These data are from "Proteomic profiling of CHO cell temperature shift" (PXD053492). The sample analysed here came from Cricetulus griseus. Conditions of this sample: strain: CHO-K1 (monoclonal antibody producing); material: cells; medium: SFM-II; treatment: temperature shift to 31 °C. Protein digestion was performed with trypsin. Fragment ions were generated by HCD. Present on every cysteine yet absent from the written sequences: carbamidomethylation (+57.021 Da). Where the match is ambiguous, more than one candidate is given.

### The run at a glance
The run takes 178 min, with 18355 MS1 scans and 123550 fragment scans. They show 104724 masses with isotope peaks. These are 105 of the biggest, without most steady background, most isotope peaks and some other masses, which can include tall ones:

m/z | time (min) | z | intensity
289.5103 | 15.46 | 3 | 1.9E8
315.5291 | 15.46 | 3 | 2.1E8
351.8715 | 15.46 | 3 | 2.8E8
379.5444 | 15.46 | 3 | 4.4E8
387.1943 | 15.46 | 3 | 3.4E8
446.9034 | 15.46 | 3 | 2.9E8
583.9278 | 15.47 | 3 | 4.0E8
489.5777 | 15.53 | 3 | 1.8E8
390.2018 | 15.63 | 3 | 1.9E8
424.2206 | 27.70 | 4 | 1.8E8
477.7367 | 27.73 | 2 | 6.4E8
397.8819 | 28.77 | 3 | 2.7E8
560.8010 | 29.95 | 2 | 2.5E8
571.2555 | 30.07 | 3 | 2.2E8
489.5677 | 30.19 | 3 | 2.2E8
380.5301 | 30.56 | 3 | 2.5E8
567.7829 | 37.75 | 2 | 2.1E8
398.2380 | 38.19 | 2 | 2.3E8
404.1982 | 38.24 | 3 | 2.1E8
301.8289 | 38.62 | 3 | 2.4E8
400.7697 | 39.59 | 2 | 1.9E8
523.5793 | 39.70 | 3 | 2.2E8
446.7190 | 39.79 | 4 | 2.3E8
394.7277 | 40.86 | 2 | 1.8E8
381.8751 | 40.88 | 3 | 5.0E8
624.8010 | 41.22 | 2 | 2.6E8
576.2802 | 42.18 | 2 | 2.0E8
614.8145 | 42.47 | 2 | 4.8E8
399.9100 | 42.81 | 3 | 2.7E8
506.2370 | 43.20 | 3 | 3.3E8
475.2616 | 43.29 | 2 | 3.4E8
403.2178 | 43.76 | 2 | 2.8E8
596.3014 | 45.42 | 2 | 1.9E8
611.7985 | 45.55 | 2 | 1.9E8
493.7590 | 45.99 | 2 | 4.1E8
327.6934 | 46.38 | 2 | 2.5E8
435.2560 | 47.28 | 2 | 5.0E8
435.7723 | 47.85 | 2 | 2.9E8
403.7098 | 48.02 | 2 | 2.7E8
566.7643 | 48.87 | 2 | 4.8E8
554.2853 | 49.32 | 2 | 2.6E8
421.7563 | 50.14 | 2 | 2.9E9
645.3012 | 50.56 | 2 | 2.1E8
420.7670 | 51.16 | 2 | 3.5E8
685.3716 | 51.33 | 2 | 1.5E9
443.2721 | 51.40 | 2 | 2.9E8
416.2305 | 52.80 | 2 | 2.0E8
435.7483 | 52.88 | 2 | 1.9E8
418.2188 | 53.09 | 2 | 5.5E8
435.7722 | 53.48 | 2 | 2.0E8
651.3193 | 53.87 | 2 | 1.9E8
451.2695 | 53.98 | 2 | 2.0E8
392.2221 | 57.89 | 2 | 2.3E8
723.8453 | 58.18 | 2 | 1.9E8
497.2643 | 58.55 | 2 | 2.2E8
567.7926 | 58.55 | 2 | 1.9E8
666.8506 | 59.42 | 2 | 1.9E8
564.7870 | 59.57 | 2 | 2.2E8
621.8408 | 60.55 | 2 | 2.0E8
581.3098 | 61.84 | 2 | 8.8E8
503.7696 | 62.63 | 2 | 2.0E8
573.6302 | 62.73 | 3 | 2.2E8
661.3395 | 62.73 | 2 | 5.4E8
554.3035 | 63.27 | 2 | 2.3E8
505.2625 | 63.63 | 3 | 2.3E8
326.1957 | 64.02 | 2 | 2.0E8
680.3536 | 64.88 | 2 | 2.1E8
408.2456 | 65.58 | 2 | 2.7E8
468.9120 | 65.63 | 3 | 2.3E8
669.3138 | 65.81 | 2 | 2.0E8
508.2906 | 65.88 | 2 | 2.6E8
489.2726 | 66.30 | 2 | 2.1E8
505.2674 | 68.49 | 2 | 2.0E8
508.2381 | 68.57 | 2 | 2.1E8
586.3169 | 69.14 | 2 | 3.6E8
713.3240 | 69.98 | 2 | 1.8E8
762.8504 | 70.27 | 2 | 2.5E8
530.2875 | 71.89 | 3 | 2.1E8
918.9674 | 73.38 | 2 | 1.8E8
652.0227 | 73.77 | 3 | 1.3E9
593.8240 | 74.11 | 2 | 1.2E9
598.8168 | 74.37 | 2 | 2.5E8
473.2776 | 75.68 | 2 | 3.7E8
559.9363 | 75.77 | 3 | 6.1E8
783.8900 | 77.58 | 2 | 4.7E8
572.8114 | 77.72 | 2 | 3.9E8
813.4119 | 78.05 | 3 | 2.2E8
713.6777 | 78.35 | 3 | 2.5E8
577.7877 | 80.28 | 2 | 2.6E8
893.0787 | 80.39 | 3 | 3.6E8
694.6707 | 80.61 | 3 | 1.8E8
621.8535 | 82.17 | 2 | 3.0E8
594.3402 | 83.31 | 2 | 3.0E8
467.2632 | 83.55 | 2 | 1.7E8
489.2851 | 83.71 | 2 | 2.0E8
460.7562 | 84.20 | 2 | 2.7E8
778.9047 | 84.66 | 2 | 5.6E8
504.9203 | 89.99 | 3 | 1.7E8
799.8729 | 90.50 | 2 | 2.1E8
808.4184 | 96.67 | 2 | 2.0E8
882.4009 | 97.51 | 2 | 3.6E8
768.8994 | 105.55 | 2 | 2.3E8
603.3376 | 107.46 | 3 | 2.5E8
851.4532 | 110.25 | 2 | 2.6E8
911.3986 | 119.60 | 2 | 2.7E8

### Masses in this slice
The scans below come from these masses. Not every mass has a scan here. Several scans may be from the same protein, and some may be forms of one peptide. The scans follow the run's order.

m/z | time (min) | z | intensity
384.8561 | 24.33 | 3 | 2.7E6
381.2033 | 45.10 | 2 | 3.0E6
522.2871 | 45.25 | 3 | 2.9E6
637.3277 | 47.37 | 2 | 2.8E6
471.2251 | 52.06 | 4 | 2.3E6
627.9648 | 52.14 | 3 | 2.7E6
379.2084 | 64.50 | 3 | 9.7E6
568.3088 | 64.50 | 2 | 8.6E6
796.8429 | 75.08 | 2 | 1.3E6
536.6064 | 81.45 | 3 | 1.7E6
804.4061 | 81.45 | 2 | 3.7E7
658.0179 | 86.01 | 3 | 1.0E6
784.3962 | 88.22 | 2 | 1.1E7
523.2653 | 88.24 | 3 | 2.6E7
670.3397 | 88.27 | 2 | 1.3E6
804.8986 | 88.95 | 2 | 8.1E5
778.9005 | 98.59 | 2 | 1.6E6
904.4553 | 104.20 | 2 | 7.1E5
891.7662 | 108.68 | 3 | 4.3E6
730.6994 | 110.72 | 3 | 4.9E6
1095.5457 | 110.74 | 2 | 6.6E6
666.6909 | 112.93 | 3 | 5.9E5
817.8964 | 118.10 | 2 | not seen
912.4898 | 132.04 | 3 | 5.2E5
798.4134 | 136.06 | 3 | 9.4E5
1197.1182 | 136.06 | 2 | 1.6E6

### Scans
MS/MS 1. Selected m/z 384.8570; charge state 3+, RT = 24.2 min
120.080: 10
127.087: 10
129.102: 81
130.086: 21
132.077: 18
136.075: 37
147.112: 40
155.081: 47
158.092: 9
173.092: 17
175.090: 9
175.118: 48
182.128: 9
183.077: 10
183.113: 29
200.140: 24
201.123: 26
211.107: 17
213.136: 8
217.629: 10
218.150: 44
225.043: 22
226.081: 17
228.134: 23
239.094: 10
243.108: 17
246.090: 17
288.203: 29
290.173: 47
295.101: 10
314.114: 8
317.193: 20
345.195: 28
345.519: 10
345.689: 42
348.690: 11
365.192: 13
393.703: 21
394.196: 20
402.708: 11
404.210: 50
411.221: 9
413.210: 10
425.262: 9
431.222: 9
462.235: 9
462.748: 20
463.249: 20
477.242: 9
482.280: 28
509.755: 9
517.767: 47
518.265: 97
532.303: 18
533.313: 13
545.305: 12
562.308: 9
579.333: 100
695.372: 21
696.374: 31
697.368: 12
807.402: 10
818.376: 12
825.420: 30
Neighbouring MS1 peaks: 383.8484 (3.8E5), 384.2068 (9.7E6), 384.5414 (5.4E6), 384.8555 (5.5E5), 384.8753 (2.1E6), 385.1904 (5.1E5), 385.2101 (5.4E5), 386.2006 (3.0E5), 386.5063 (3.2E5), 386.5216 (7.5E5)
Peak identities: y1 +R = 175.12, y2 +L = 288.20, y3 +H = 425.26, y3^2 = 213.14, y4 +G = 482.28, y5 +P = 579.33, y5^2 = 290.17, y7^2 +NQ = 411.22, y1-NH3 = 158.09, y5-NH3 = 562.31, y6-NH3^2 = 345.69, y7-NH3^2 = 402.71, b2-H2O = 183.08, b3-H2O = 314.11, a2 = 173.09
Top candidate: EAMNQPGHLR (very high, 99%)
From: Dihydrofolate reductase (DHFR, Q2MH30)

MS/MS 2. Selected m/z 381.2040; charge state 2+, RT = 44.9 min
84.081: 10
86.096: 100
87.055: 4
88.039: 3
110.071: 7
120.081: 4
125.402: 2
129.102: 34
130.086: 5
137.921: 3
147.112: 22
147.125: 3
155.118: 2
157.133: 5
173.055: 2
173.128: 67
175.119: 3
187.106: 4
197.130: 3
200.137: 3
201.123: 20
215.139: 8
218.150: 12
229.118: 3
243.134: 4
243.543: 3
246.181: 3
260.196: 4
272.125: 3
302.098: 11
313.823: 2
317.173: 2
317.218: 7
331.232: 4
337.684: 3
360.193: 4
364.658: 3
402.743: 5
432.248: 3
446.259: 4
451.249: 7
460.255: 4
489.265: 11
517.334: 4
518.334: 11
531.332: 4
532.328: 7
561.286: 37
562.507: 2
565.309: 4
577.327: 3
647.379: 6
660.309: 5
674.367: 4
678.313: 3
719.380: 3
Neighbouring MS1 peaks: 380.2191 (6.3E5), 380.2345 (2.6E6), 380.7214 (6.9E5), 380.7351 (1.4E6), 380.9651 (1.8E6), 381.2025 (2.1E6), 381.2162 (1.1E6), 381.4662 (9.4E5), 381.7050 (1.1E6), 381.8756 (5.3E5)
Peak identities: y1 +K = 147.11, y2 +L = 260.20, y3 +A = 331.23, y4 +D = 446.26, y5 +D = 561.29, y6 +L = 674.37, y6^2 = 337.68, b2 +SL = 201.12, y1-H2O = 129.10, y1-NH3 = 130.09, a2 = 173.13, int(LD) = 229.12, int(DDA) = 302.10, Imm-K-NH3 = 84.08, Imm-L/I = 86.10, Imm-D = 88.04
Top candidate: SLDDALK (very high, 99%)
From: Dihydrofolate reductase (DHFR, Q2MH30)

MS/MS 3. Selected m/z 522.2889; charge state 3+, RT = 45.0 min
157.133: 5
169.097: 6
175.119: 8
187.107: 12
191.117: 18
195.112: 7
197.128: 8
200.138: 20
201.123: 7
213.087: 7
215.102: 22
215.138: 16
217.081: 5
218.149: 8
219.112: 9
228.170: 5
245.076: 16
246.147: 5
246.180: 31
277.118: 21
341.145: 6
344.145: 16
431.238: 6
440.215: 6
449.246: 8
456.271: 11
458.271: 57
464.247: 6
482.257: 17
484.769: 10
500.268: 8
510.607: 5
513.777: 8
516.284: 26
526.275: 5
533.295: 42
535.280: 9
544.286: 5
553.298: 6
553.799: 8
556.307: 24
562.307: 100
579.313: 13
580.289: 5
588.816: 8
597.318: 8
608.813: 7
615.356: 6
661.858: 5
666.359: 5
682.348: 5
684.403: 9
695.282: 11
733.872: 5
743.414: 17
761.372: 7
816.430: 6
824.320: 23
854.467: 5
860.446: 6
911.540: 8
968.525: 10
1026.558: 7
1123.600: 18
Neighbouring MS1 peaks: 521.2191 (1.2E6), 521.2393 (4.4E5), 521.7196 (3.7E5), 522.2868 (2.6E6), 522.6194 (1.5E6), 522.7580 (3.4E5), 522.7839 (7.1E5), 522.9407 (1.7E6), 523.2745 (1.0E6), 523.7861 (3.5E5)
Peak identities: y2 +AK = 218.15, y5 +HFL = 615.36, y7 +GA = 743.41, y9 +PQ = 968.53, y9^2 = 484.77, y10^2 +P = 533.30, y12^2 +KE = 661.86, b4 = 500.27, b5 +P = 597.32, b10^2 = 544.29, y2-H2O = 200.14, y2-NH3 = 201.12, y11-H2O^2 = 588.82, b4-H2O = 482.26, b5-H2O = 579.31, b5-NH3 = 580.29, b10-H2O^2 = 535.28, b11-H2O^2 = 608.81, a2 = 215.14, parent-H2O^3 = 516.28
Top candidate: ELKEPPQGAHFLAK (high, 90%)
From: Dihydrofolate reductase (DHFR, Q2MH30)

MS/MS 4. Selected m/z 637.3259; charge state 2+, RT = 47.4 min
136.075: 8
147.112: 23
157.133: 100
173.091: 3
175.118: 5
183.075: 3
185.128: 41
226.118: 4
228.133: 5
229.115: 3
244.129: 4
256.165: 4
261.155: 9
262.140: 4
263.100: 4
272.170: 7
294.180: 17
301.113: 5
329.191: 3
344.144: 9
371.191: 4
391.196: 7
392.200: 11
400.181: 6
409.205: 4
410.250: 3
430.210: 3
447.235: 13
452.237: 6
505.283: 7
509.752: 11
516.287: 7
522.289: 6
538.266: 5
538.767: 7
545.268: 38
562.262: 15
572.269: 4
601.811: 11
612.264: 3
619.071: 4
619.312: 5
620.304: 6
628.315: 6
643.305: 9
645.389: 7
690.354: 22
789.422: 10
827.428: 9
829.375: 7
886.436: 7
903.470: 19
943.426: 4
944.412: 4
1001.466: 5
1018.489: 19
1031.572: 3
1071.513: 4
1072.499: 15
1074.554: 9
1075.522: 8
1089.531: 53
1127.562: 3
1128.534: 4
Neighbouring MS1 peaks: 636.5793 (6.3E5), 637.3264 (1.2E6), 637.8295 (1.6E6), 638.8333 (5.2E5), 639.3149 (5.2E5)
Peak identities: y1 +K = 147.11, y2 +N = 261.16, y3 +W = 447.24, y4 +D = 562.26, y5 +K = 690.35, y6 +V = 789.42, y7 +N = 903.47, y7^2 = 452.24, y8 +D = 1018.49, y8^2 = 509.75, y9 +A = 1089.53, y9^2 = 545.27, y10^2 +I = 601.81, b2 +AI = 185.13, b3 +A = 256.17, b4 +D = 371.19, b8 = 827.43, y2-NH3 = 244.13, y3-NH3 = 430.21, y7-NH3 = 886.44, y8-NH3 = 1001.47, y9-H2O = 1071.51, y9-NH3 = 1072.50, a2 = 157.13, int(ADN) = 301.11, int(ADNV) = 400.18
Top candidate: AIADNVKDWNK (very high, 99%)
From: Triosephosphate isomerase (A0A8C2N272)

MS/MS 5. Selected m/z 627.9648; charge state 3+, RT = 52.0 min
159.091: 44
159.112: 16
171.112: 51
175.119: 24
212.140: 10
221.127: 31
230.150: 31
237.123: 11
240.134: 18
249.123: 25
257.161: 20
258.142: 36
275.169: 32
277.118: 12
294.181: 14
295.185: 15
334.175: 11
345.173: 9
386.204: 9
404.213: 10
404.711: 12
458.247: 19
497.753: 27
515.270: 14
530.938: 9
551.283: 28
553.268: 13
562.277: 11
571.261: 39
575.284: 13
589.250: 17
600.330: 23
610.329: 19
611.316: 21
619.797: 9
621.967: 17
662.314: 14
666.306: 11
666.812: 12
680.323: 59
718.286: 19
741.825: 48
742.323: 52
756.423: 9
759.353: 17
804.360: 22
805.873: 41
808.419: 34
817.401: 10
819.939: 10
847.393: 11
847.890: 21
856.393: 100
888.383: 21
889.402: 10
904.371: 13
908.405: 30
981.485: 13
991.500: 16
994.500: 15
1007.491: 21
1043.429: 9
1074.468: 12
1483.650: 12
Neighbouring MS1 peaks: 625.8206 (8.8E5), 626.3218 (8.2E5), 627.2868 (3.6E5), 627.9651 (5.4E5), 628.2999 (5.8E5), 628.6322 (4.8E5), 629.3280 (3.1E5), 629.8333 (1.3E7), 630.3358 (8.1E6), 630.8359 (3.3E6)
Peak identities: y2 +QK = 275.17, y3 +E = 404.21, y4 +F = 551.28, y5 +E = 680.32, y6 +K = 808.42, y6^2 = 404.71, y7 +W = 994.50, y7^2 = 497.75, y8^2 +E = 562.28, y9^2 +D = 619.80, y11^2 +DE = 741.83, y12^2 +K = 805.87, y13^2 +T = 856.39, y13^3 = 571.26, b2 +AV = 171.11, b5^2 +TKD = 258.14, b7 +ED = 759.35, b8 +E = 888.38, b9 +W = 1074.47, b11^2 +KE = 666.31, b13^2 +FE = 804.36, y2-H2O = 257.16, y3-H2O = 386.20, y5-H2O = 662.31, y8-H2O^2 = 553.27, y13-H2O^2 = 847.39, y13-NH3^2 = 847.89, b7-NH3 = 742.32, parent-H2O^3 = 621.97, int(TK-H2O) = 212.14, int(TK) = 230.15, int(EF-CO) = 249.12, int(EF) = 277.12, int(TKD) = 345.17, Imm-W = 159.09, b11^2 M+1 = 666.81
Top candidate: AVTKDEDEWKEFEQK (very high, 99%)
From: Protein CDV3 homolog isoform X5 (Cdv3, A0A9J7G167)

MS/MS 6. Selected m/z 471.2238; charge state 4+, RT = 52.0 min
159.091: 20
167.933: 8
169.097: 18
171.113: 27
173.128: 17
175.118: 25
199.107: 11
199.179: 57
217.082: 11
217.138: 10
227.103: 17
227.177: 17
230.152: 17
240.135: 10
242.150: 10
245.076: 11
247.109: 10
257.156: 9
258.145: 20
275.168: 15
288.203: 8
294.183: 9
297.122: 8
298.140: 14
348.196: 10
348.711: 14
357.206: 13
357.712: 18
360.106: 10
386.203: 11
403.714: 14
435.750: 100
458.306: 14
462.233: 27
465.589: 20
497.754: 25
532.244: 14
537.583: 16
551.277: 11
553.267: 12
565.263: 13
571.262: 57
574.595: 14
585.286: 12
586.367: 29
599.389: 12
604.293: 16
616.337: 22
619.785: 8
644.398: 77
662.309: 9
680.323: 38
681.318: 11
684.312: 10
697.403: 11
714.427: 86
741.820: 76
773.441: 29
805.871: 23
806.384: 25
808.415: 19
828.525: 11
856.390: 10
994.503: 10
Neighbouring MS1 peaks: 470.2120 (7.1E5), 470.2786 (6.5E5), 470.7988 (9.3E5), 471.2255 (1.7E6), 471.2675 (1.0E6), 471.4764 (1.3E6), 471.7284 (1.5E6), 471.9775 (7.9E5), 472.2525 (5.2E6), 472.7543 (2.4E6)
The same neutral mass as scan 5, in a different charge state and at about the same time. Shared peaks include scan 5's y6, y7, y7^2, y9^2, y11^2, y12^2, y13^2 and y13^3.
Peak identities: y2 +QK = 275.17, y4 +FE = 551.28, y5 +E = 680.32, y6 +K = 808.42, y7 +W = 994.50, y7^2 = 497.75, y9^2 +DE = 619.79, y10^2 +E = 684.31, y11^2 +D = 741.82, y12^2 +K = 805.87, y12^3 = 537.58, y13^2 +T = 856.39, y13^3 = 571.26, y14^3 +V = 604.29, b2 +AV = 171.11, b5^2 +TKD = 258.15, y3-H2O = 386.20, y5-H2O = 662.31, y8-H2O^2 = 553.27, int(DED) = 360.11, Imm-W = 159.09
Top candidate: AVTKDEDEWKEFEQK (very high, 99%)
From: Protein CDV3 homolog isoform X5 (Cdv3, A0A9J7G167)

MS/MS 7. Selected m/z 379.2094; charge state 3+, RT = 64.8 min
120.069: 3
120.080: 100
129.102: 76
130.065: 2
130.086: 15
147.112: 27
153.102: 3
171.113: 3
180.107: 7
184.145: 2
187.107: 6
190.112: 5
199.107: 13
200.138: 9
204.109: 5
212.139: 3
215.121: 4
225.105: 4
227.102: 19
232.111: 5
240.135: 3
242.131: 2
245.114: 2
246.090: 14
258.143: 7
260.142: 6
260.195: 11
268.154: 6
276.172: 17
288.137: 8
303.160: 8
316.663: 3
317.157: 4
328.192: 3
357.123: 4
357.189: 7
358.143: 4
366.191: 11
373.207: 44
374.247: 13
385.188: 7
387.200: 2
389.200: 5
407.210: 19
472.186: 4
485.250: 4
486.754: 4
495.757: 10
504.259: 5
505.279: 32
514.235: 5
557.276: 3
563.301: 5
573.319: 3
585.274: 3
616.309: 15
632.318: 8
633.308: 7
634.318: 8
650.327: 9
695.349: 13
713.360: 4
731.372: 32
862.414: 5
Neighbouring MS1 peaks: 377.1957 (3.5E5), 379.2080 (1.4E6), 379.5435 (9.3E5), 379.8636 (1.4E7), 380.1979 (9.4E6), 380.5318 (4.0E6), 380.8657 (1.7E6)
Peak identities: y1 +K = 147.11, y3 +PE = 373.21, y3^2 = 187.11, y5 +SI = 573.32, y8^2 +TWF = 504.26, b4 = 563.30, b5 +S = 650.33, y1-H2O = 129.10, y1-NH3 = 130.09, y2-H2O = 258.14, b2-H2O = 212.14, b5-H2O = 632.32, b5-NH3 = 633.31, b5-H2O^2 = 316.66, b5-NH3^2 = 317.16, Imm-F = 120.08
Top candidate: KTWFSIPEK (very high, 99%)
From: Dihydrofolate reductase (DHFR, Q2MH30)
Probably mixed in: FKMPEMNIK (3+, m/z 379.86): y2 = 260.20, b2 = 276.17, b3 = 407.21, y4 = 505.28, y5 = 634.32, y6 = 731.37, y7 = 862.41

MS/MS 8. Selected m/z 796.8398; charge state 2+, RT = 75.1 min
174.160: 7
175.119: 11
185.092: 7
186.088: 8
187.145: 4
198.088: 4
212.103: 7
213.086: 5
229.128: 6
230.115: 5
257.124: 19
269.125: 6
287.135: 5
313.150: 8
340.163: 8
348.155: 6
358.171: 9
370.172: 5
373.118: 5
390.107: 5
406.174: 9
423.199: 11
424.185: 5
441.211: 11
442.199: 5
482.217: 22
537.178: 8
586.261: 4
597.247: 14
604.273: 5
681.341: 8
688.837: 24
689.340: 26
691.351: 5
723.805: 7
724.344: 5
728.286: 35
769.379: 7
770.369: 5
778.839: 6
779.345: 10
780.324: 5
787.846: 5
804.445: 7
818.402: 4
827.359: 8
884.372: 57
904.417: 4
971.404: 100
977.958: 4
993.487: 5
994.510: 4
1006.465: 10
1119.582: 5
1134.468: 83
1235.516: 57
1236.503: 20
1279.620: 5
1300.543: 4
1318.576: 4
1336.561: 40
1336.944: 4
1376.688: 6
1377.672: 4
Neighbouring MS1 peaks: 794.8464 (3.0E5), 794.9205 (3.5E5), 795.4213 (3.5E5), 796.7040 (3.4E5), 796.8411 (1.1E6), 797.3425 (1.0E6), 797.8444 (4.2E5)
Peak identities: y1 +R = 175.12, y3 +CF = 482.22, y4 +D = 597.25, y5 +M = 728.29, y6 +V = 827.36, y7 +G = 884.37, y8 +S = 971.40, y9 +Y = 1134.47, y10 +T = 1235.52, y11 +T = 1336.56, b3 +AGQ = 257.12, b4 +T = 358.17, y12-H2O^2 = 723.81, b4-H2O = 340.16, b5-H2O = 441.21, b6-H2O = 604.27, a3 = 229.13, int(GQ) = 186.09, int(QT-H2O) = 212.10, int(QT) = 230.12, int(GQT-H2O) = 269.13, int(GQT) = 287.14
Top candidate: AGQTTYSGVMDCFR (very high, 99%)
From: Electrogenic aspartate/glutamate antiporter SLC25A13, mitochondrial (Slc25a13, A0A9J7F2J3)

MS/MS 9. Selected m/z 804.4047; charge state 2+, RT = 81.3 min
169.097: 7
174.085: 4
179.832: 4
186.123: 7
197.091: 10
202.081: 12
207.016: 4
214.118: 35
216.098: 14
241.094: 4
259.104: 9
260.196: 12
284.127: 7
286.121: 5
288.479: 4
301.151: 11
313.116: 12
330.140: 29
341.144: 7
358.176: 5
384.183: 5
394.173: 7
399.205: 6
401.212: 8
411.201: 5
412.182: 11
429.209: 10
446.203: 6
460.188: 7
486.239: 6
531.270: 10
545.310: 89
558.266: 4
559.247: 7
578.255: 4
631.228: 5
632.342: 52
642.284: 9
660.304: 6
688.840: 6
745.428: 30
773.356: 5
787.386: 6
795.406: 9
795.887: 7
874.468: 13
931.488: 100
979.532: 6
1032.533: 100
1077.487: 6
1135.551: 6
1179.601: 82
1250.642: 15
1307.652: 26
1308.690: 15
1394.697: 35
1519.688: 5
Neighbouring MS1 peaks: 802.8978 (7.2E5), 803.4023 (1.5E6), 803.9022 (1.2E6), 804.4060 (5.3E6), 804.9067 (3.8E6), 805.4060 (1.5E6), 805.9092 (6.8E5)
Peak identities: y2 +IK = 260.20, y5 +PGM = 545.31, y6 +S = 632.34, y7 +I = 745.43, y8 +E = 874.47, y9 +G = 931.49, y10 +T = 1032.53, y11 +F = 1179.60, y12 +A = 1250.64, y13 +G = 1307.65, y14 +S = 1394.70, b2 +VN = 214.12, b3 +S = 301.15, b5 +GA = 429.21, y14-H2O^2 = 688.84, b2-NH3 = 197.09, b3-NH3 = 284.13, b4-NH3 = 341.14, b5-H2O = 411.20, b5-NH3 = 412.18, b6-H2O = 558.27, b6-NH3 = 559.25, b7-NH3 = 660.30, a2 = 186.12, a5 = 401.21, parent-H2O^2 = 795.41, parent-NH3^2 = 795.89, int(NS-CO) = 174.09, int(NS) = 202.08, int(SGA) = 216.10, int(NSG-H2O) = 241.09, int(NSG) = 259.10, int(PGM) = 286.12, int(NSGA) = 330.14, int(PGMI) = 399.21
Top candidate: VNSGAFTGEISPGMIK (very high, 98%)
From: Triosephosphate isomerase (A0A8C2N272)

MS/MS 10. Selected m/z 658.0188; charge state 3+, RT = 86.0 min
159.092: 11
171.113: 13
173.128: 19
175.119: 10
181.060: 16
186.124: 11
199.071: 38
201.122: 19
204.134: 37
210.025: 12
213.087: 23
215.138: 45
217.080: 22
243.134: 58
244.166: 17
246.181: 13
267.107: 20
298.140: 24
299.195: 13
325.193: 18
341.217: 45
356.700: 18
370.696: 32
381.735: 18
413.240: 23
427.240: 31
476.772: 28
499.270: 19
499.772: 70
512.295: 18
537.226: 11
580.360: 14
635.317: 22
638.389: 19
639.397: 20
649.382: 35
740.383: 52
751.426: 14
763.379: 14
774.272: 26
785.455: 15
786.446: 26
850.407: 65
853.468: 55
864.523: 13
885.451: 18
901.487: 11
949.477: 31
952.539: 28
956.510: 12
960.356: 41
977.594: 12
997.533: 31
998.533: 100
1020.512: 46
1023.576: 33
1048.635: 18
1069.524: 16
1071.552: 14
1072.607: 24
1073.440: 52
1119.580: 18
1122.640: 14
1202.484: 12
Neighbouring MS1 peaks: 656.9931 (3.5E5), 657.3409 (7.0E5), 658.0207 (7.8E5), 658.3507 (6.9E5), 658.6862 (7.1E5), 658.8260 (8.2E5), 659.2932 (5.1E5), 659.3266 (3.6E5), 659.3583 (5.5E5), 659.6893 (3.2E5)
Peak identities: y2 +GK = 204.13, y6 = 635.32, y7 +Q = 763.38, y8 +S = 850.41, y9 +V = 949.48, y10 +A = 1020.51, y11 +V = 1119.58, b5 = 580.36, b6 +C = 740.38, b6^2 = 370.70, b7 +I = 853.47, b7^2 = 427.24, b8 +V = 952.54, b8^2 = 476.77, b9 +A = 1023.58, b9^2 = 512.30, b10 +V = 1122.64, y2-H2O = 186.12, y10-CH4SO = 956.51
Top candidate: VRPLNCIVAVSQNM[Oxidation]GIGK (very high, 99%)
From: Dihydrofolate reductase (DHFR, Q2MH30)
Probably mixed in: ESVPDFPLSPPK (2+, m/z 656.84): b2 = 217.08, y2 = 244.17, y3 = 341.22, y6 = 638.39, y7 = 785.46, y9 = 997.53, b10 = 1069.52

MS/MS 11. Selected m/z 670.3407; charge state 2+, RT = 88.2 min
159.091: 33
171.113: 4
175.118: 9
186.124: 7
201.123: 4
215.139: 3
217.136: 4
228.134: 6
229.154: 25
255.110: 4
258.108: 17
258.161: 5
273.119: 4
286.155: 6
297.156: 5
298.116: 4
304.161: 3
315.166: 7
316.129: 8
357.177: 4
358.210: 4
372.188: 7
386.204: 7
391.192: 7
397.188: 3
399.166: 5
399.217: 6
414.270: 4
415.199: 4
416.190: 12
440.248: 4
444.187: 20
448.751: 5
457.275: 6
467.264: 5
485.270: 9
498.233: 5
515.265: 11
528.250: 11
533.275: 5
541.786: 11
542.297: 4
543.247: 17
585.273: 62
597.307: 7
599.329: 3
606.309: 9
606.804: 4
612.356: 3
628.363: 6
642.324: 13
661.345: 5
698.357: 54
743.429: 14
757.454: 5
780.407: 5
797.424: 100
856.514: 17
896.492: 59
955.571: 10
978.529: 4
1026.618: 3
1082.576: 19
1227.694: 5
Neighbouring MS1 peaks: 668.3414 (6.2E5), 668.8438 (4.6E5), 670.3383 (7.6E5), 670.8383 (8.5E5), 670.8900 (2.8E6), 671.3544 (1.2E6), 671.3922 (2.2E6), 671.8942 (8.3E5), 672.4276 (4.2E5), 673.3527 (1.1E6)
Peak identities: y1 +R = 175.12, y2 +E = 304.16, y3 +S = 391.19, y4 +H = 528.25, y5 +G = 585.27, y6 +L = 698.36, y7 +V = 797.42, y7^2 = 399.22, y8 +V = 896.49, y8^2 = 448.75, y9 +W = 1082.58, y9^2 = 541.79, y10^2 +E = 606.31, b3 +GAE = 258.11, b4 +W = 444.19, b6 +VV = 642.32, y9-NH3^2 = 533.28, y10-H2O^2 = 597.31, a4 = 416.19, int(LG) = 171.11, int(WV-CO) = 258.16, int(WV) = 286.16, int(EW-H2O) = 298.12, int(EW) = 316.13, int(EWV-H2O) = 397.19, int(EWV) = 415.20, Imm-W = 159.09
Top candidate: GAEWVVLGHSER (very high, 99%)
From: Triosephosphate isomerase (A0A8C2N272)

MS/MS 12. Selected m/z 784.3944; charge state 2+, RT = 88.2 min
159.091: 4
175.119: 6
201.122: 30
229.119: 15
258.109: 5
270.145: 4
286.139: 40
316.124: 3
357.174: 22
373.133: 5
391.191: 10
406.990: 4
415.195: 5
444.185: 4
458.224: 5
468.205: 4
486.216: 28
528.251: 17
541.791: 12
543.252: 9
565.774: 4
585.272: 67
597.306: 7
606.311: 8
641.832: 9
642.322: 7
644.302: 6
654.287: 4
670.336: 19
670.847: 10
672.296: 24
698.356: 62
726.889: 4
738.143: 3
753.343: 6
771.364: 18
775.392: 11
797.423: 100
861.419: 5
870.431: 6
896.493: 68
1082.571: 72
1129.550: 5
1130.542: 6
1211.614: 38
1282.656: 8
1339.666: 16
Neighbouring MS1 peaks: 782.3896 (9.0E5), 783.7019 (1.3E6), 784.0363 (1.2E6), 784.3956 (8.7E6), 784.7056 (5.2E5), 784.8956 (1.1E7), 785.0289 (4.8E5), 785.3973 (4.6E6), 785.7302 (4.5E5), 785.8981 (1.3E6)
Compared with scan 11, the neutral mass is about 228.11 Da heavier. Shared peaks include that scan's y4, y5, y6, y7, y8, y9, y9^2 and y10^2. Shifted by that mass: scan 11's b3 to 486.22 (b5 here), b4 to 672.30 (b6 here), b6 to 870.43 (b8 here).
Peak identities: y1 +R = 175.12, y3 +SE = 391.19, y4 +H = 528.25, y5 +G = 585.27, y6 +L = 698.36, y7 +V = 797.42, y8 +V = 896.49, y9 +W = 1082.57, y9^2 = 541.79, y10 +E = 1211.61, y10^2 = 606.31, y11 +A = 1282.66, y11^2 = 641.83, y12 +G = 1339.67, y12^2 = 670.34, b2 +DL = 229.12, b3 +G = 286.14, b4 +A = 357.17, b5 +E = 486.22, b6 +W = 672.30, b7 +V = 771.36, b8 +V = 870.43, y10-H2O^2 = 597.31, b5-H2O = 468.21, b6-H2O = 654.29, a2 = 201.12, a5 = 458.22, a6 = 644.30, parent-H2O^2 = 775.39, int(GAE) = 258.11, int(EWV) = 415.20, int(GAEW) = 444.19, Imm-W = 159.09
Top candidate: DLGAEWVVLGHSER (very high, 99%)
From: Triosephosphate isomerase (A0A8C2N272)

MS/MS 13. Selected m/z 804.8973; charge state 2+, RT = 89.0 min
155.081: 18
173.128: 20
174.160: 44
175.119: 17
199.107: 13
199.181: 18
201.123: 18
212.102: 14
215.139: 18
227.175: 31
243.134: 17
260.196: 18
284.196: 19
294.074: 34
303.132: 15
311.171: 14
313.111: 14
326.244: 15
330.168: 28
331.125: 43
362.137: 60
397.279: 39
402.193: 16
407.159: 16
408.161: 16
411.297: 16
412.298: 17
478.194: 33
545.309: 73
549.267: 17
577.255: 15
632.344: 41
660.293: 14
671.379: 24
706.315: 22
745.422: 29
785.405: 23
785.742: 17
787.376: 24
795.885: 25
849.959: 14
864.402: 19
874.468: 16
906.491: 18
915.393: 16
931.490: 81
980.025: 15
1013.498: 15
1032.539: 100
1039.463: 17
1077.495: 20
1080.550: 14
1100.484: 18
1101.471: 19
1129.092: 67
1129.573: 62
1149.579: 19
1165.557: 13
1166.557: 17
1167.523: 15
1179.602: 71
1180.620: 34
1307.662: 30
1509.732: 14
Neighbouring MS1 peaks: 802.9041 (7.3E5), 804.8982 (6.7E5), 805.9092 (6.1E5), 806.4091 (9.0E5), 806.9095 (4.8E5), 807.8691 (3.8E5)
Against scan 9, the neutral mass is about 0.99 Da heavier. Shared peaks include scan 9's y5, y6, y7, y8, y9, y10, y11 and y13.
Peak identities: y2 +IK = 260.20, y5 +PGM = 545.31, y6 +S = 632.34, y7 +I = 745.42, y8 +E = 874.47, y9 +G = 931.49, y10 +T = 1032.54, y11 +F = 1179.60, y13 +GA = 1307.66, y15 +N[Deamidated]S = 1509.73, b6 = 577.26, b7-H2O = 660.29, a6 = 549.27, parent-H2O^2 = 795.89, int(EIS) = 330.17, int(N[Deamidated]SGA) = 331.13
Top candidate: VN[Deamidated]SGAFTGEISPGMIK (very high, 98%)
From: Triosephosphate isomerase (A0A8C2N272)

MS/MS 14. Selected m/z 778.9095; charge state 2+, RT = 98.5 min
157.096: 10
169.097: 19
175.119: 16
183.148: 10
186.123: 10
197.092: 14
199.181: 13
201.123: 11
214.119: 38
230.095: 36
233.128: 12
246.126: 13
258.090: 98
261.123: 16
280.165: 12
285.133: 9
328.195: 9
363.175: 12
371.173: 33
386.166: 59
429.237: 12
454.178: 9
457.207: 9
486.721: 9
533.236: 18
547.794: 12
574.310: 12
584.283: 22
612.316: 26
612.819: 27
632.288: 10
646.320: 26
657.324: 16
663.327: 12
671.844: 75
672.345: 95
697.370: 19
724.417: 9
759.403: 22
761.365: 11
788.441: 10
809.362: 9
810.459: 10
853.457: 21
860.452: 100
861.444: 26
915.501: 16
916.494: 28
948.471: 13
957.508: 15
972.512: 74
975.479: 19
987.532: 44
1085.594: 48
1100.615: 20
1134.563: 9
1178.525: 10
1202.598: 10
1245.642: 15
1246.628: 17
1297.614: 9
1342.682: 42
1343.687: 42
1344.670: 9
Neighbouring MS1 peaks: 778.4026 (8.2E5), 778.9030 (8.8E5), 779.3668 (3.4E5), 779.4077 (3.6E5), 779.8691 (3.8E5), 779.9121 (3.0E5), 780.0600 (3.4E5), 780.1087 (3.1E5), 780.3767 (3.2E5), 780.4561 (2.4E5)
Peak identities: y1 +R = 175.12, y4 +NWV = 574.31, y6 +TL = 788.44, y7 +Q = 916.49, y8 +A = 987.53, y9 +L = 1100.62, b4 = 386.17, b5 +A = 457.21, a2 = 157.10
Top candidate: SPSNALAQTLNWVR (high, 90%)
From: Lipase maturation factor (Lmf2, A0A8C2MQ27)

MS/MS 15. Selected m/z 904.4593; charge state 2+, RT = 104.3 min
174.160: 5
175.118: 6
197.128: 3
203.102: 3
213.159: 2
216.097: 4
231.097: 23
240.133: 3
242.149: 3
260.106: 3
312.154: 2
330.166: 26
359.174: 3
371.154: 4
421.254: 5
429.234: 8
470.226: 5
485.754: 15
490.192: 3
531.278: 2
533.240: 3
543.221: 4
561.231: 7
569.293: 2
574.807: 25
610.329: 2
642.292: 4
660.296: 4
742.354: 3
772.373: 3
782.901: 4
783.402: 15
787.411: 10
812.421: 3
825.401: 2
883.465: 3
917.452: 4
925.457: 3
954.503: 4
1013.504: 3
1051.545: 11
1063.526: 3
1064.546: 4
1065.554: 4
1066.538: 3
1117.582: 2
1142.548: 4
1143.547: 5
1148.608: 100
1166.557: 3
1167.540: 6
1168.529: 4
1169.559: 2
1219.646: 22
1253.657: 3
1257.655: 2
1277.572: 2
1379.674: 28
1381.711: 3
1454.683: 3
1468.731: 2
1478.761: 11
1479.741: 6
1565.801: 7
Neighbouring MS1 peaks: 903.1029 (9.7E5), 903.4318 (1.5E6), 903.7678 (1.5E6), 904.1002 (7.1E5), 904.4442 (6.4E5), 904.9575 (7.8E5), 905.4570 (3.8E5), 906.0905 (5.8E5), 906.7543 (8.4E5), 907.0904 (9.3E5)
Peak identities: y1 +R = 175.12, y3 +FV = 421.25, y6 +YID = 812.42, y7 +A = 883.47, y8 +A = 954.50, y9 +P = 1051.55, y10 +P = 1148.61, y10^2 = 574.81, y11 +A = 1219.65, y11^2 = 610.33, y12 +C = 1379.67, b2 +TE = 231.10, b3 +V = 330.17, b4 +V = 429.23, b6 +CA = 660.30, b3-H2O = 312.15, b6-H2O = 642.29, a2 = 203.10, int(PAA) = 240.13, int(VC) = 260.11, int(VVC) = 359.17
Top candidate: TEVVCAPPAAYIDFVR (very high, 99%)
From: Triosephosphate isomerase (A0A8C2N272)

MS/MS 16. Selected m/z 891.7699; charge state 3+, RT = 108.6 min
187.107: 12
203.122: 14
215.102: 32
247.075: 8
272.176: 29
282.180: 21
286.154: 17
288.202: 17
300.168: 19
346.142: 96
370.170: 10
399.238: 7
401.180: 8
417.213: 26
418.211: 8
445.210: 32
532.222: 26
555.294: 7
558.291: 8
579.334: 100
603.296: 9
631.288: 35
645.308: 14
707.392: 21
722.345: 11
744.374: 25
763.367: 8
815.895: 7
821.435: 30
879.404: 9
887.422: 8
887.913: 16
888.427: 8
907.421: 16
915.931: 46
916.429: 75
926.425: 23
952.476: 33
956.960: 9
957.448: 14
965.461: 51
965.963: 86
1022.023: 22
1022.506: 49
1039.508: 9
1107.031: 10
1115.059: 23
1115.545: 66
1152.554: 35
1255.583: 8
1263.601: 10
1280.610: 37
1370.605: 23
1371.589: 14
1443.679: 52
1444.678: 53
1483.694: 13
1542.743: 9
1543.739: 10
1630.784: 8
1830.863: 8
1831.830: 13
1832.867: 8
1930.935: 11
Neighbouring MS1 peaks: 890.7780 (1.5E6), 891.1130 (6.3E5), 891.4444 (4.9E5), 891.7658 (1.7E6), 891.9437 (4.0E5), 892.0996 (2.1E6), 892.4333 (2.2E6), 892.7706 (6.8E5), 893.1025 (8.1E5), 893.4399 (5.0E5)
Peak identities: y2 +LR = 288.20, y5 +PGH = 579.33, y6 +Q = 707.39, y7 +N = 821.44, y8 +M = 952.48, y10 +EA = 1152.55, y19^2 = 1022.02, y20^2 +W = 1115.06, b2 +VD = 215.10, b3 +M = 346.14, b4 +V = 445.21, b5 +W = 631.29, b6 +I = 744.37, y18-NH3^2 = 956.96, a2 = 187.11, a4 = 417.21, a5 = 603.30, int(VWI) = 399.24, int(DMVW) = 532.22
Top candidate: VDMVWIVGGSSVYKEAMNQPGHLR (high, 90%)
From: Dihydrofolate reductase (DHFR, Q2MH30)

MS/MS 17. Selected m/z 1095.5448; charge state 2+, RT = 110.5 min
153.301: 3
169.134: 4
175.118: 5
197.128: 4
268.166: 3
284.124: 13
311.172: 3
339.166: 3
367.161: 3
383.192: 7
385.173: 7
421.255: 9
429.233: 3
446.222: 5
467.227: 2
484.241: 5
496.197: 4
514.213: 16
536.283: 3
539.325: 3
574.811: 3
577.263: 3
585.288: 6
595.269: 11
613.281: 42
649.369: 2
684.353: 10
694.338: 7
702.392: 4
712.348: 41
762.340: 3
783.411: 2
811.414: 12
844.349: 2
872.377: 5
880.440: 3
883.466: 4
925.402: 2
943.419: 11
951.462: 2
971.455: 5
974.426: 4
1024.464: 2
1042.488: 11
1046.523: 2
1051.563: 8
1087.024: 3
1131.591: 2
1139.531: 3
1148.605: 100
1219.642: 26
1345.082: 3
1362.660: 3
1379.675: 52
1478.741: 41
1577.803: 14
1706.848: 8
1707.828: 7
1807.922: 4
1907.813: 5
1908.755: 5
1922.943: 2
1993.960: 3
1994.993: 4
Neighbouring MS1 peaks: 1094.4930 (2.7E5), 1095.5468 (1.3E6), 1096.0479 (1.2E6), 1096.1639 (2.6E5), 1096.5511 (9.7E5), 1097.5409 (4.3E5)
Relative to scan 15, this peptide measures about 382.17 Da heavier. The peaks in common include that scan's y1, y3, y7, y9, y10, y10^2, y11 and y12. Shifted by that mass: scan 15's b2 to 613.28 (b6 here), b3 to 712.35 (b7 here), b4 to 811.41 (b8 here), b6 to 1042.49 (b10 here).
Peak identities: y1 +R = 175.12, y3 +FV = 421.26, y4 +D = 536.28, y5 +I = 649.37, y7 +AY = 883.47, y9 +PA = 1051.56, y10 +P = 1148.61, y10^2 = 574.81, y11 +A = 1219.64, y12 +C = 1379.68, y13 +V = 1478.74, y14 +V = 1577.80, y15 +E = 1706.85, y16 +T = 1807.92, y17 +D = 1922.94, y18 +A = 1993.96, b2 +VP = 197.13, b3 +A = 268.17, b4 +D = 383.19, b5 +T = 484.24, b6 +E = 613.28, b7 +V = 712.35, b8 +V = 811.41, b9 +C = 971.46, b10 +A = 1042.49, b11 +P = 1139.53, y10-NH3 = 1131.59, y12-NH3 = 1362.66, b6-H2O = 595.27, b7-H2O = 694.34, b10-H2O = 1024.46, a2 = 169.13, a6 = 585.29, a7 = 684.35, parent-NH3^2 = 1087.02, int(PAD) = 284.12, int(PADT) = 385.17, int(TEVV) = 429.23, int(PADTE) = 514.21
Top candidate: VPADTEVVCAPPAAYIDFVR (very high, 99%)
From: Triosephosphate isomerase (A0A8C2N272)

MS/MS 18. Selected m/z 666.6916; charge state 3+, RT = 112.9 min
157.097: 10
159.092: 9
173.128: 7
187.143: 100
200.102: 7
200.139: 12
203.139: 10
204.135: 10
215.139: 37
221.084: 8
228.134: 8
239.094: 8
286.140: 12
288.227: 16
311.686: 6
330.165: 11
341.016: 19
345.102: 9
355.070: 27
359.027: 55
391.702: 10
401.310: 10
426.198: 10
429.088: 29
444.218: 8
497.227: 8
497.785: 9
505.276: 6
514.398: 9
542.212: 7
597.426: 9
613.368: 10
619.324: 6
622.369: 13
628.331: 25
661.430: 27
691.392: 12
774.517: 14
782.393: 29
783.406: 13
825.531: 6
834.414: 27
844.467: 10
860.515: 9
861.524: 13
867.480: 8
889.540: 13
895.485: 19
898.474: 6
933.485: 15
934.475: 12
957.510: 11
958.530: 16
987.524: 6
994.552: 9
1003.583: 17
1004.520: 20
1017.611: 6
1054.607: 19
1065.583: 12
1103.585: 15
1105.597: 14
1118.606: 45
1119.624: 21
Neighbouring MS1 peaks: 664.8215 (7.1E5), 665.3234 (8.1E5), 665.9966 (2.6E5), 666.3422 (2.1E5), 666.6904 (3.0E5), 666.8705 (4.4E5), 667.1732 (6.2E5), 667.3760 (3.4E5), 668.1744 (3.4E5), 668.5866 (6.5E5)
Peak identities: y2 +GK = 204.14, y5 +MGI = 505.28, y6 +N = 619.32, y8 +SQ = 834.41, y9 +V = 933.49, y10 +A = 1004.52, y11 +V = 1103.59, b5 = 622.37, b5^2 = 311.69, b6 +C = 782.39, b6^2 = 391.70, b7 +I = 895.49, b8 +V = 994.55, b8^2 = 497.79, b9 +A = 1065.58, int(GIG) = 228.13
Top candidate: [Acetyl]-VRPLNCIVAVSQNMGIGK (very high, 99%)
From: Dihydrofolate reductase (DHFR, Q2MH30)

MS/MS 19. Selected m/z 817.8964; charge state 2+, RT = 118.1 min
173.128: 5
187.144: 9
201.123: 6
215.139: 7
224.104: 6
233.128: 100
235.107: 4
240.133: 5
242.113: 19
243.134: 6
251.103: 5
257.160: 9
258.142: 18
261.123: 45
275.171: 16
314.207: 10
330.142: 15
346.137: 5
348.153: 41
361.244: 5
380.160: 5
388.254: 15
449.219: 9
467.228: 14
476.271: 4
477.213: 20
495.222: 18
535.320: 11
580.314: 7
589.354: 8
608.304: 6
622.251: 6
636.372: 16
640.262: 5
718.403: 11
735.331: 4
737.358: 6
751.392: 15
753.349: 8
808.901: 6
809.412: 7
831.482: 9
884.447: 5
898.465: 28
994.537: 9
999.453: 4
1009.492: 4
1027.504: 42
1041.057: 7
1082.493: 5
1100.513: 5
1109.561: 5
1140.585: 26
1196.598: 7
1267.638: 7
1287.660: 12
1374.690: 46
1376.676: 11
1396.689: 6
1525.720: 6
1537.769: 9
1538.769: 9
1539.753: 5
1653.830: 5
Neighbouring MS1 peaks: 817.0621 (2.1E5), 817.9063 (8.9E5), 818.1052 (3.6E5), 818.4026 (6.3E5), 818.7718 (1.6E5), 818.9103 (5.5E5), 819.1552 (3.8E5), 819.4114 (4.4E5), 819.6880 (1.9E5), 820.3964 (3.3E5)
Peak identities: y2 +QK = 275.17, y3 +I = 388.25, y4 +F = 535.32, y5 +T = 636.37, y6 +D = 751.39, y7 +F = 898.47, y8 +E = 1027.50, y9 +I = 1140.59, y10 +F = 1287.66, y11 +S = 1374.69, y12 +Y = 1537.77, b2 +PY = 261.12, b3 +S = 348.15, b4 +F = 495.22, b5 +I = 608.30, b6 +E = 737.36, b8 +FD = 999.45, b9 +T = 1100.51, y2-H2O = 257.16, y2-NH3 = 258.14, y8-H2O = 1009.49, b3-H2O = 330.14, b4-H2O = 477.21, b9-H2O = 1082.49, a2 = 233.13, a4 = 467.23, a5 = 580.31, parent-H2O^2 = 808.90, int(IE-CO) = 215.14, int(SF) = 235.11, int(IE) = 243.13, int(YS) = 251.10, y12 M+1 = 1538.77
Top candidate: PYSFIEFDTFIQK (high, 90%)
From: Vesicle-trafficking protein SEC22b (Sec22b, O08595)

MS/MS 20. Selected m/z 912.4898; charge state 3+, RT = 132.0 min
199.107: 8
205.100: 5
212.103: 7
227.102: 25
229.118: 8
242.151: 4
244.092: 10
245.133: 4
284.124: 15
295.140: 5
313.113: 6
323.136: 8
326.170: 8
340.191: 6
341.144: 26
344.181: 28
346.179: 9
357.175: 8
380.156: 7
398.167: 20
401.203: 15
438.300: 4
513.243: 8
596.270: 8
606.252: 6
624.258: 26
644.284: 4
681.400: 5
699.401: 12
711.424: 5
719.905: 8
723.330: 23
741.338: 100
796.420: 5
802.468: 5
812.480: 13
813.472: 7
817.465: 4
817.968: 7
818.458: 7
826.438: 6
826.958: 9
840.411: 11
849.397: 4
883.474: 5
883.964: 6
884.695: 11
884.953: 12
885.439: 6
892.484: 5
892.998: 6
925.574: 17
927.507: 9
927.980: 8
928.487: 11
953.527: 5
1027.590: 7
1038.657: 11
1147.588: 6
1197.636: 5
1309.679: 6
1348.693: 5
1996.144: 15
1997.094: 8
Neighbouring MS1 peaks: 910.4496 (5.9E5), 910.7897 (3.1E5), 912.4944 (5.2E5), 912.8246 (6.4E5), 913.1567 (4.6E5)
Peak identities: y3 +PEV = 344.18, y4 +G = 401.20, y7 +GGE = 644.28, y8 +P = 741.34, y9 +V = 840.41, b6 = 699.40, b7 +I = 812.48, b8 +L = 925.57, b9 +L = 1038.66, b25^2 = 1309.68, y2-H2O = 229.12, y3-H2O = 326.17, y8-H2O = 723.33, b4-H2O = 438.30, b6-H2O = 681.40, b15-H2O^2 = 817.47, b15-NH3^2 = 817.97, b16-NH3^2 = 883.47, int(PE-CO) = 199.11, int(PGG) = 212.10, int(PE) = 227.10, int(QI) = 242.15, int(DQ) = 244.09, int(ML) = 245.13, int(EGP) = 284.12, int(PGGE) = 341.14, int(ITM) = 346.18, int(LDQ) = 357.18, int(PGGEG) = 398.17
Top candidate: ITKLDQILLNGNNITMLVPGGEGPEV (high, 90%)
From: U6 snRNA-associated Sm-like protein LSm5 (Lsm5, A0A8C2M8J4)

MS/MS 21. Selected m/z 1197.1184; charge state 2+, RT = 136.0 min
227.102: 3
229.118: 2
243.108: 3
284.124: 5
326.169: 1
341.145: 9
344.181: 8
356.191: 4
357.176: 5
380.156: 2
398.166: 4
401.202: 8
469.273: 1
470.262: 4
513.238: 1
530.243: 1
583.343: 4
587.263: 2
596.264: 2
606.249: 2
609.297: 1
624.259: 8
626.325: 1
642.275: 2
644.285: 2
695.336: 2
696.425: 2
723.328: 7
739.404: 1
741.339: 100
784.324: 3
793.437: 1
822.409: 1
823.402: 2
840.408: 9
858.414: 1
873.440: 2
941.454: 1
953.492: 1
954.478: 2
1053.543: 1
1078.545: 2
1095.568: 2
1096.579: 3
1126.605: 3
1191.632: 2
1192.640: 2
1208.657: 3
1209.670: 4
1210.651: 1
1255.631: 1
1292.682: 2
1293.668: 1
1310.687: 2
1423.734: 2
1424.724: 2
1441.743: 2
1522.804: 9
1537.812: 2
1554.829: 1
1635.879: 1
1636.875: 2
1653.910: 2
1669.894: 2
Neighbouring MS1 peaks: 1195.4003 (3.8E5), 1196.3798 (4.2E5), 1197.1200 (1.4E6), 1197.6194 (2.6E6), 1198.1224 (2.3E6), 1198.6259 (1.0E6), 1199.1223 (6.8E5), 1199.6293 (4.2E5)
Compared with scan 20, this peptide measures about 342.23 Da lighter. The peaks in common include that scan's y3, y4, y7, y8 and y9. Moved by the same mass: scan 20's b6 to 357.18 (b3 here), b7 to 470.26 (b4 here), b8 to 583.34 (b5 here), b9 to 696.43 (b6 here).
Peak identities: y3 +PEV = 344.18, y4 +G = 401.20, y5 +E = 530.24, y6 +G = 587.26, y7 +G = 644.29, y8 +P = 741.34, y9 +V = 840.41, y10 +L = 953.49, b2 +LD = 229.12, b3 +Q = 357.18, b4 +I = 470.26, b5 +L = 583.34, b6 +L = 696.43, b10 = 1095.57, b11 +I = 1208.66, y3-H2O = 326.17, y8-H2O = 723.33, b7-NH3 = 793.44, b10-NH3 = 1078.55, b11-NH3 = 1191.63, b12-NH3 = 1292.68, b13-NH3 = 1423.73, b15-NH3 = 1635.88, int(PE) = 227.10, int(EGP) = 284.12, int(PGGE) = 341.15, int(PGGEG) = 398.17, b11-NH3 M+1 = 1192.64, b15-NH3 M+1 = 1636.88
Top candidate: LDQILLNGNNITMLVPGGEGPEV (very high, 99%)
From: U6 snRNA-associated Sm-like protein LSm5 (Lsm5, A0A8C2M8J4)

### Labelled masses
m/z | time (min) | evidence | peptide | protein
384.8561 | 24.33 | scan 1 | EAMNQPGHLR | DHFR
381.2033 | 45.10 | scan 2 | SLDDALK | DHFR
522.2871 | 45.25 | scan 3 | ELKEPPQGAHFLAK | DHFR
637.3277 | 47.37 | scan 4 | AIADNVKDWNK | Triosephosphate isomerase (A0A8C2N272)
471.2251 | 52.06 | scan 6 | AVTKDEDEWKEFEQK | Cdv3
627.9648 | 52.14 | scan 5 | AVTKDEDEWKEFEQK | Cdv3
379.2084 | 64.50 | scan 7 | KTWFSIPEK | DHFR
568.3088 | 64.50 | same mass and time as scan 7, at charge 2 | KTWFSIPEK | DHFR
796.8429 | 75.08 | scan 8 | AGQTTYSGVMDCFR | Slc25a13
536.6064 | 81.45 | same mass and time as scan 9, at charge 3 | VNSGAFTGEISPGMIK | Triosephosphate isomerase (A0A8C2N272)
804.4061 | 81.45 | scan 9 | VNSGAFTGEISPGMIK | Triosephosphate isomerase (A0A8C2N272)
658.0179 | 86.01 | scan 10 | VRPLNCIVAVSQNM[Oxidation]GIGK | DHFR
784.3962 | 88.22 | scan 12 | DLGAEWVVLGHSER | Triosephosphate isomerase (A0A8C2N272)
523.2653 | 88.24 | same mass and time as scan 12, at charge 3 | DLGAEWVVLGHSER | Triosephosphate isomerase (A0A8C2N272)
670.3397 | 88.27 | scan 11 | GAEWVVLGHSER | Triosephosphate isomerase (A0A8C2N272)
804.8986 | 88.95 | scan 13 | VN[Deamidated]SGAFTGEISPGMIK | Triosephosphate isomerase (A0A8C2N272)
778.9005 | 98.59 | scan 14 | SPSNALAQTLNWVR | Lmf2
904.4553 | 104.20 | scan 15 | TEVVCAPPAAYIDFVR | Triosephosphate isomerase (A0A8C2N272)
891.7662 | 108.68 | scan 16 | VDMVWIVGGSSVYKEAMNQPGHLR | DHFR
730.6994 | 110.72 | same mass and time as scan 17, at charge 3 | VPADTEVVCAPPAAYIDFVR | Triosephosphate isomerase (A0A8C2N272)
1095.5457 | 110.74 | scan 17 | VPADTEVVCAPPAAYIDFVR | Triosephosphate isomerase (A0A8C2N272)
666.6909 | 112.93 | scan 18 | [Acetyl]-VRPLNCIVAVSQNMGIGK | DHFR
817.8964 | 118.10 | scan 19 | PYSFIEFDTFIQK | Sec22b
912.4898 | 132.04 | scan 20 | ITKLDQILLNGNNITMLVPGGEGPEV | Lsm5
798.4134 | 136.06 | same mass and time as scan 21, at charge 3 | LDQILLNGNNITMLVPGGEGPEV | Lsm5
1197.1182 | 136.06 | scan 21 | LDQILLNGNNITMLVPGGEGPEV | Lsm5

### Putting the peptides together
- Scans 1, 2, 3, 7, 10, 16 and 18: 6 peptides of Dihydrofolate reductase (DHFR, Q2MH30). These scans cover residues 2-19, 56-64, 79-99 and 110-133 of its 187 residues.
- Scans 4, 9, 11, 12, 13, 15 and 17: 6 peptides of Triosephosphate isomerase (A0A8C2N272). These scans cover residues 71-90, 107-136 and 187-197 of its 286 residues.
- Scans 20 and 21: 2 peptides of U6 snRNA-associated Sm-like protein LSm5 (Lsm5, A0A8C2M8J4). These scans cover residues 66-91 of its 91 residues.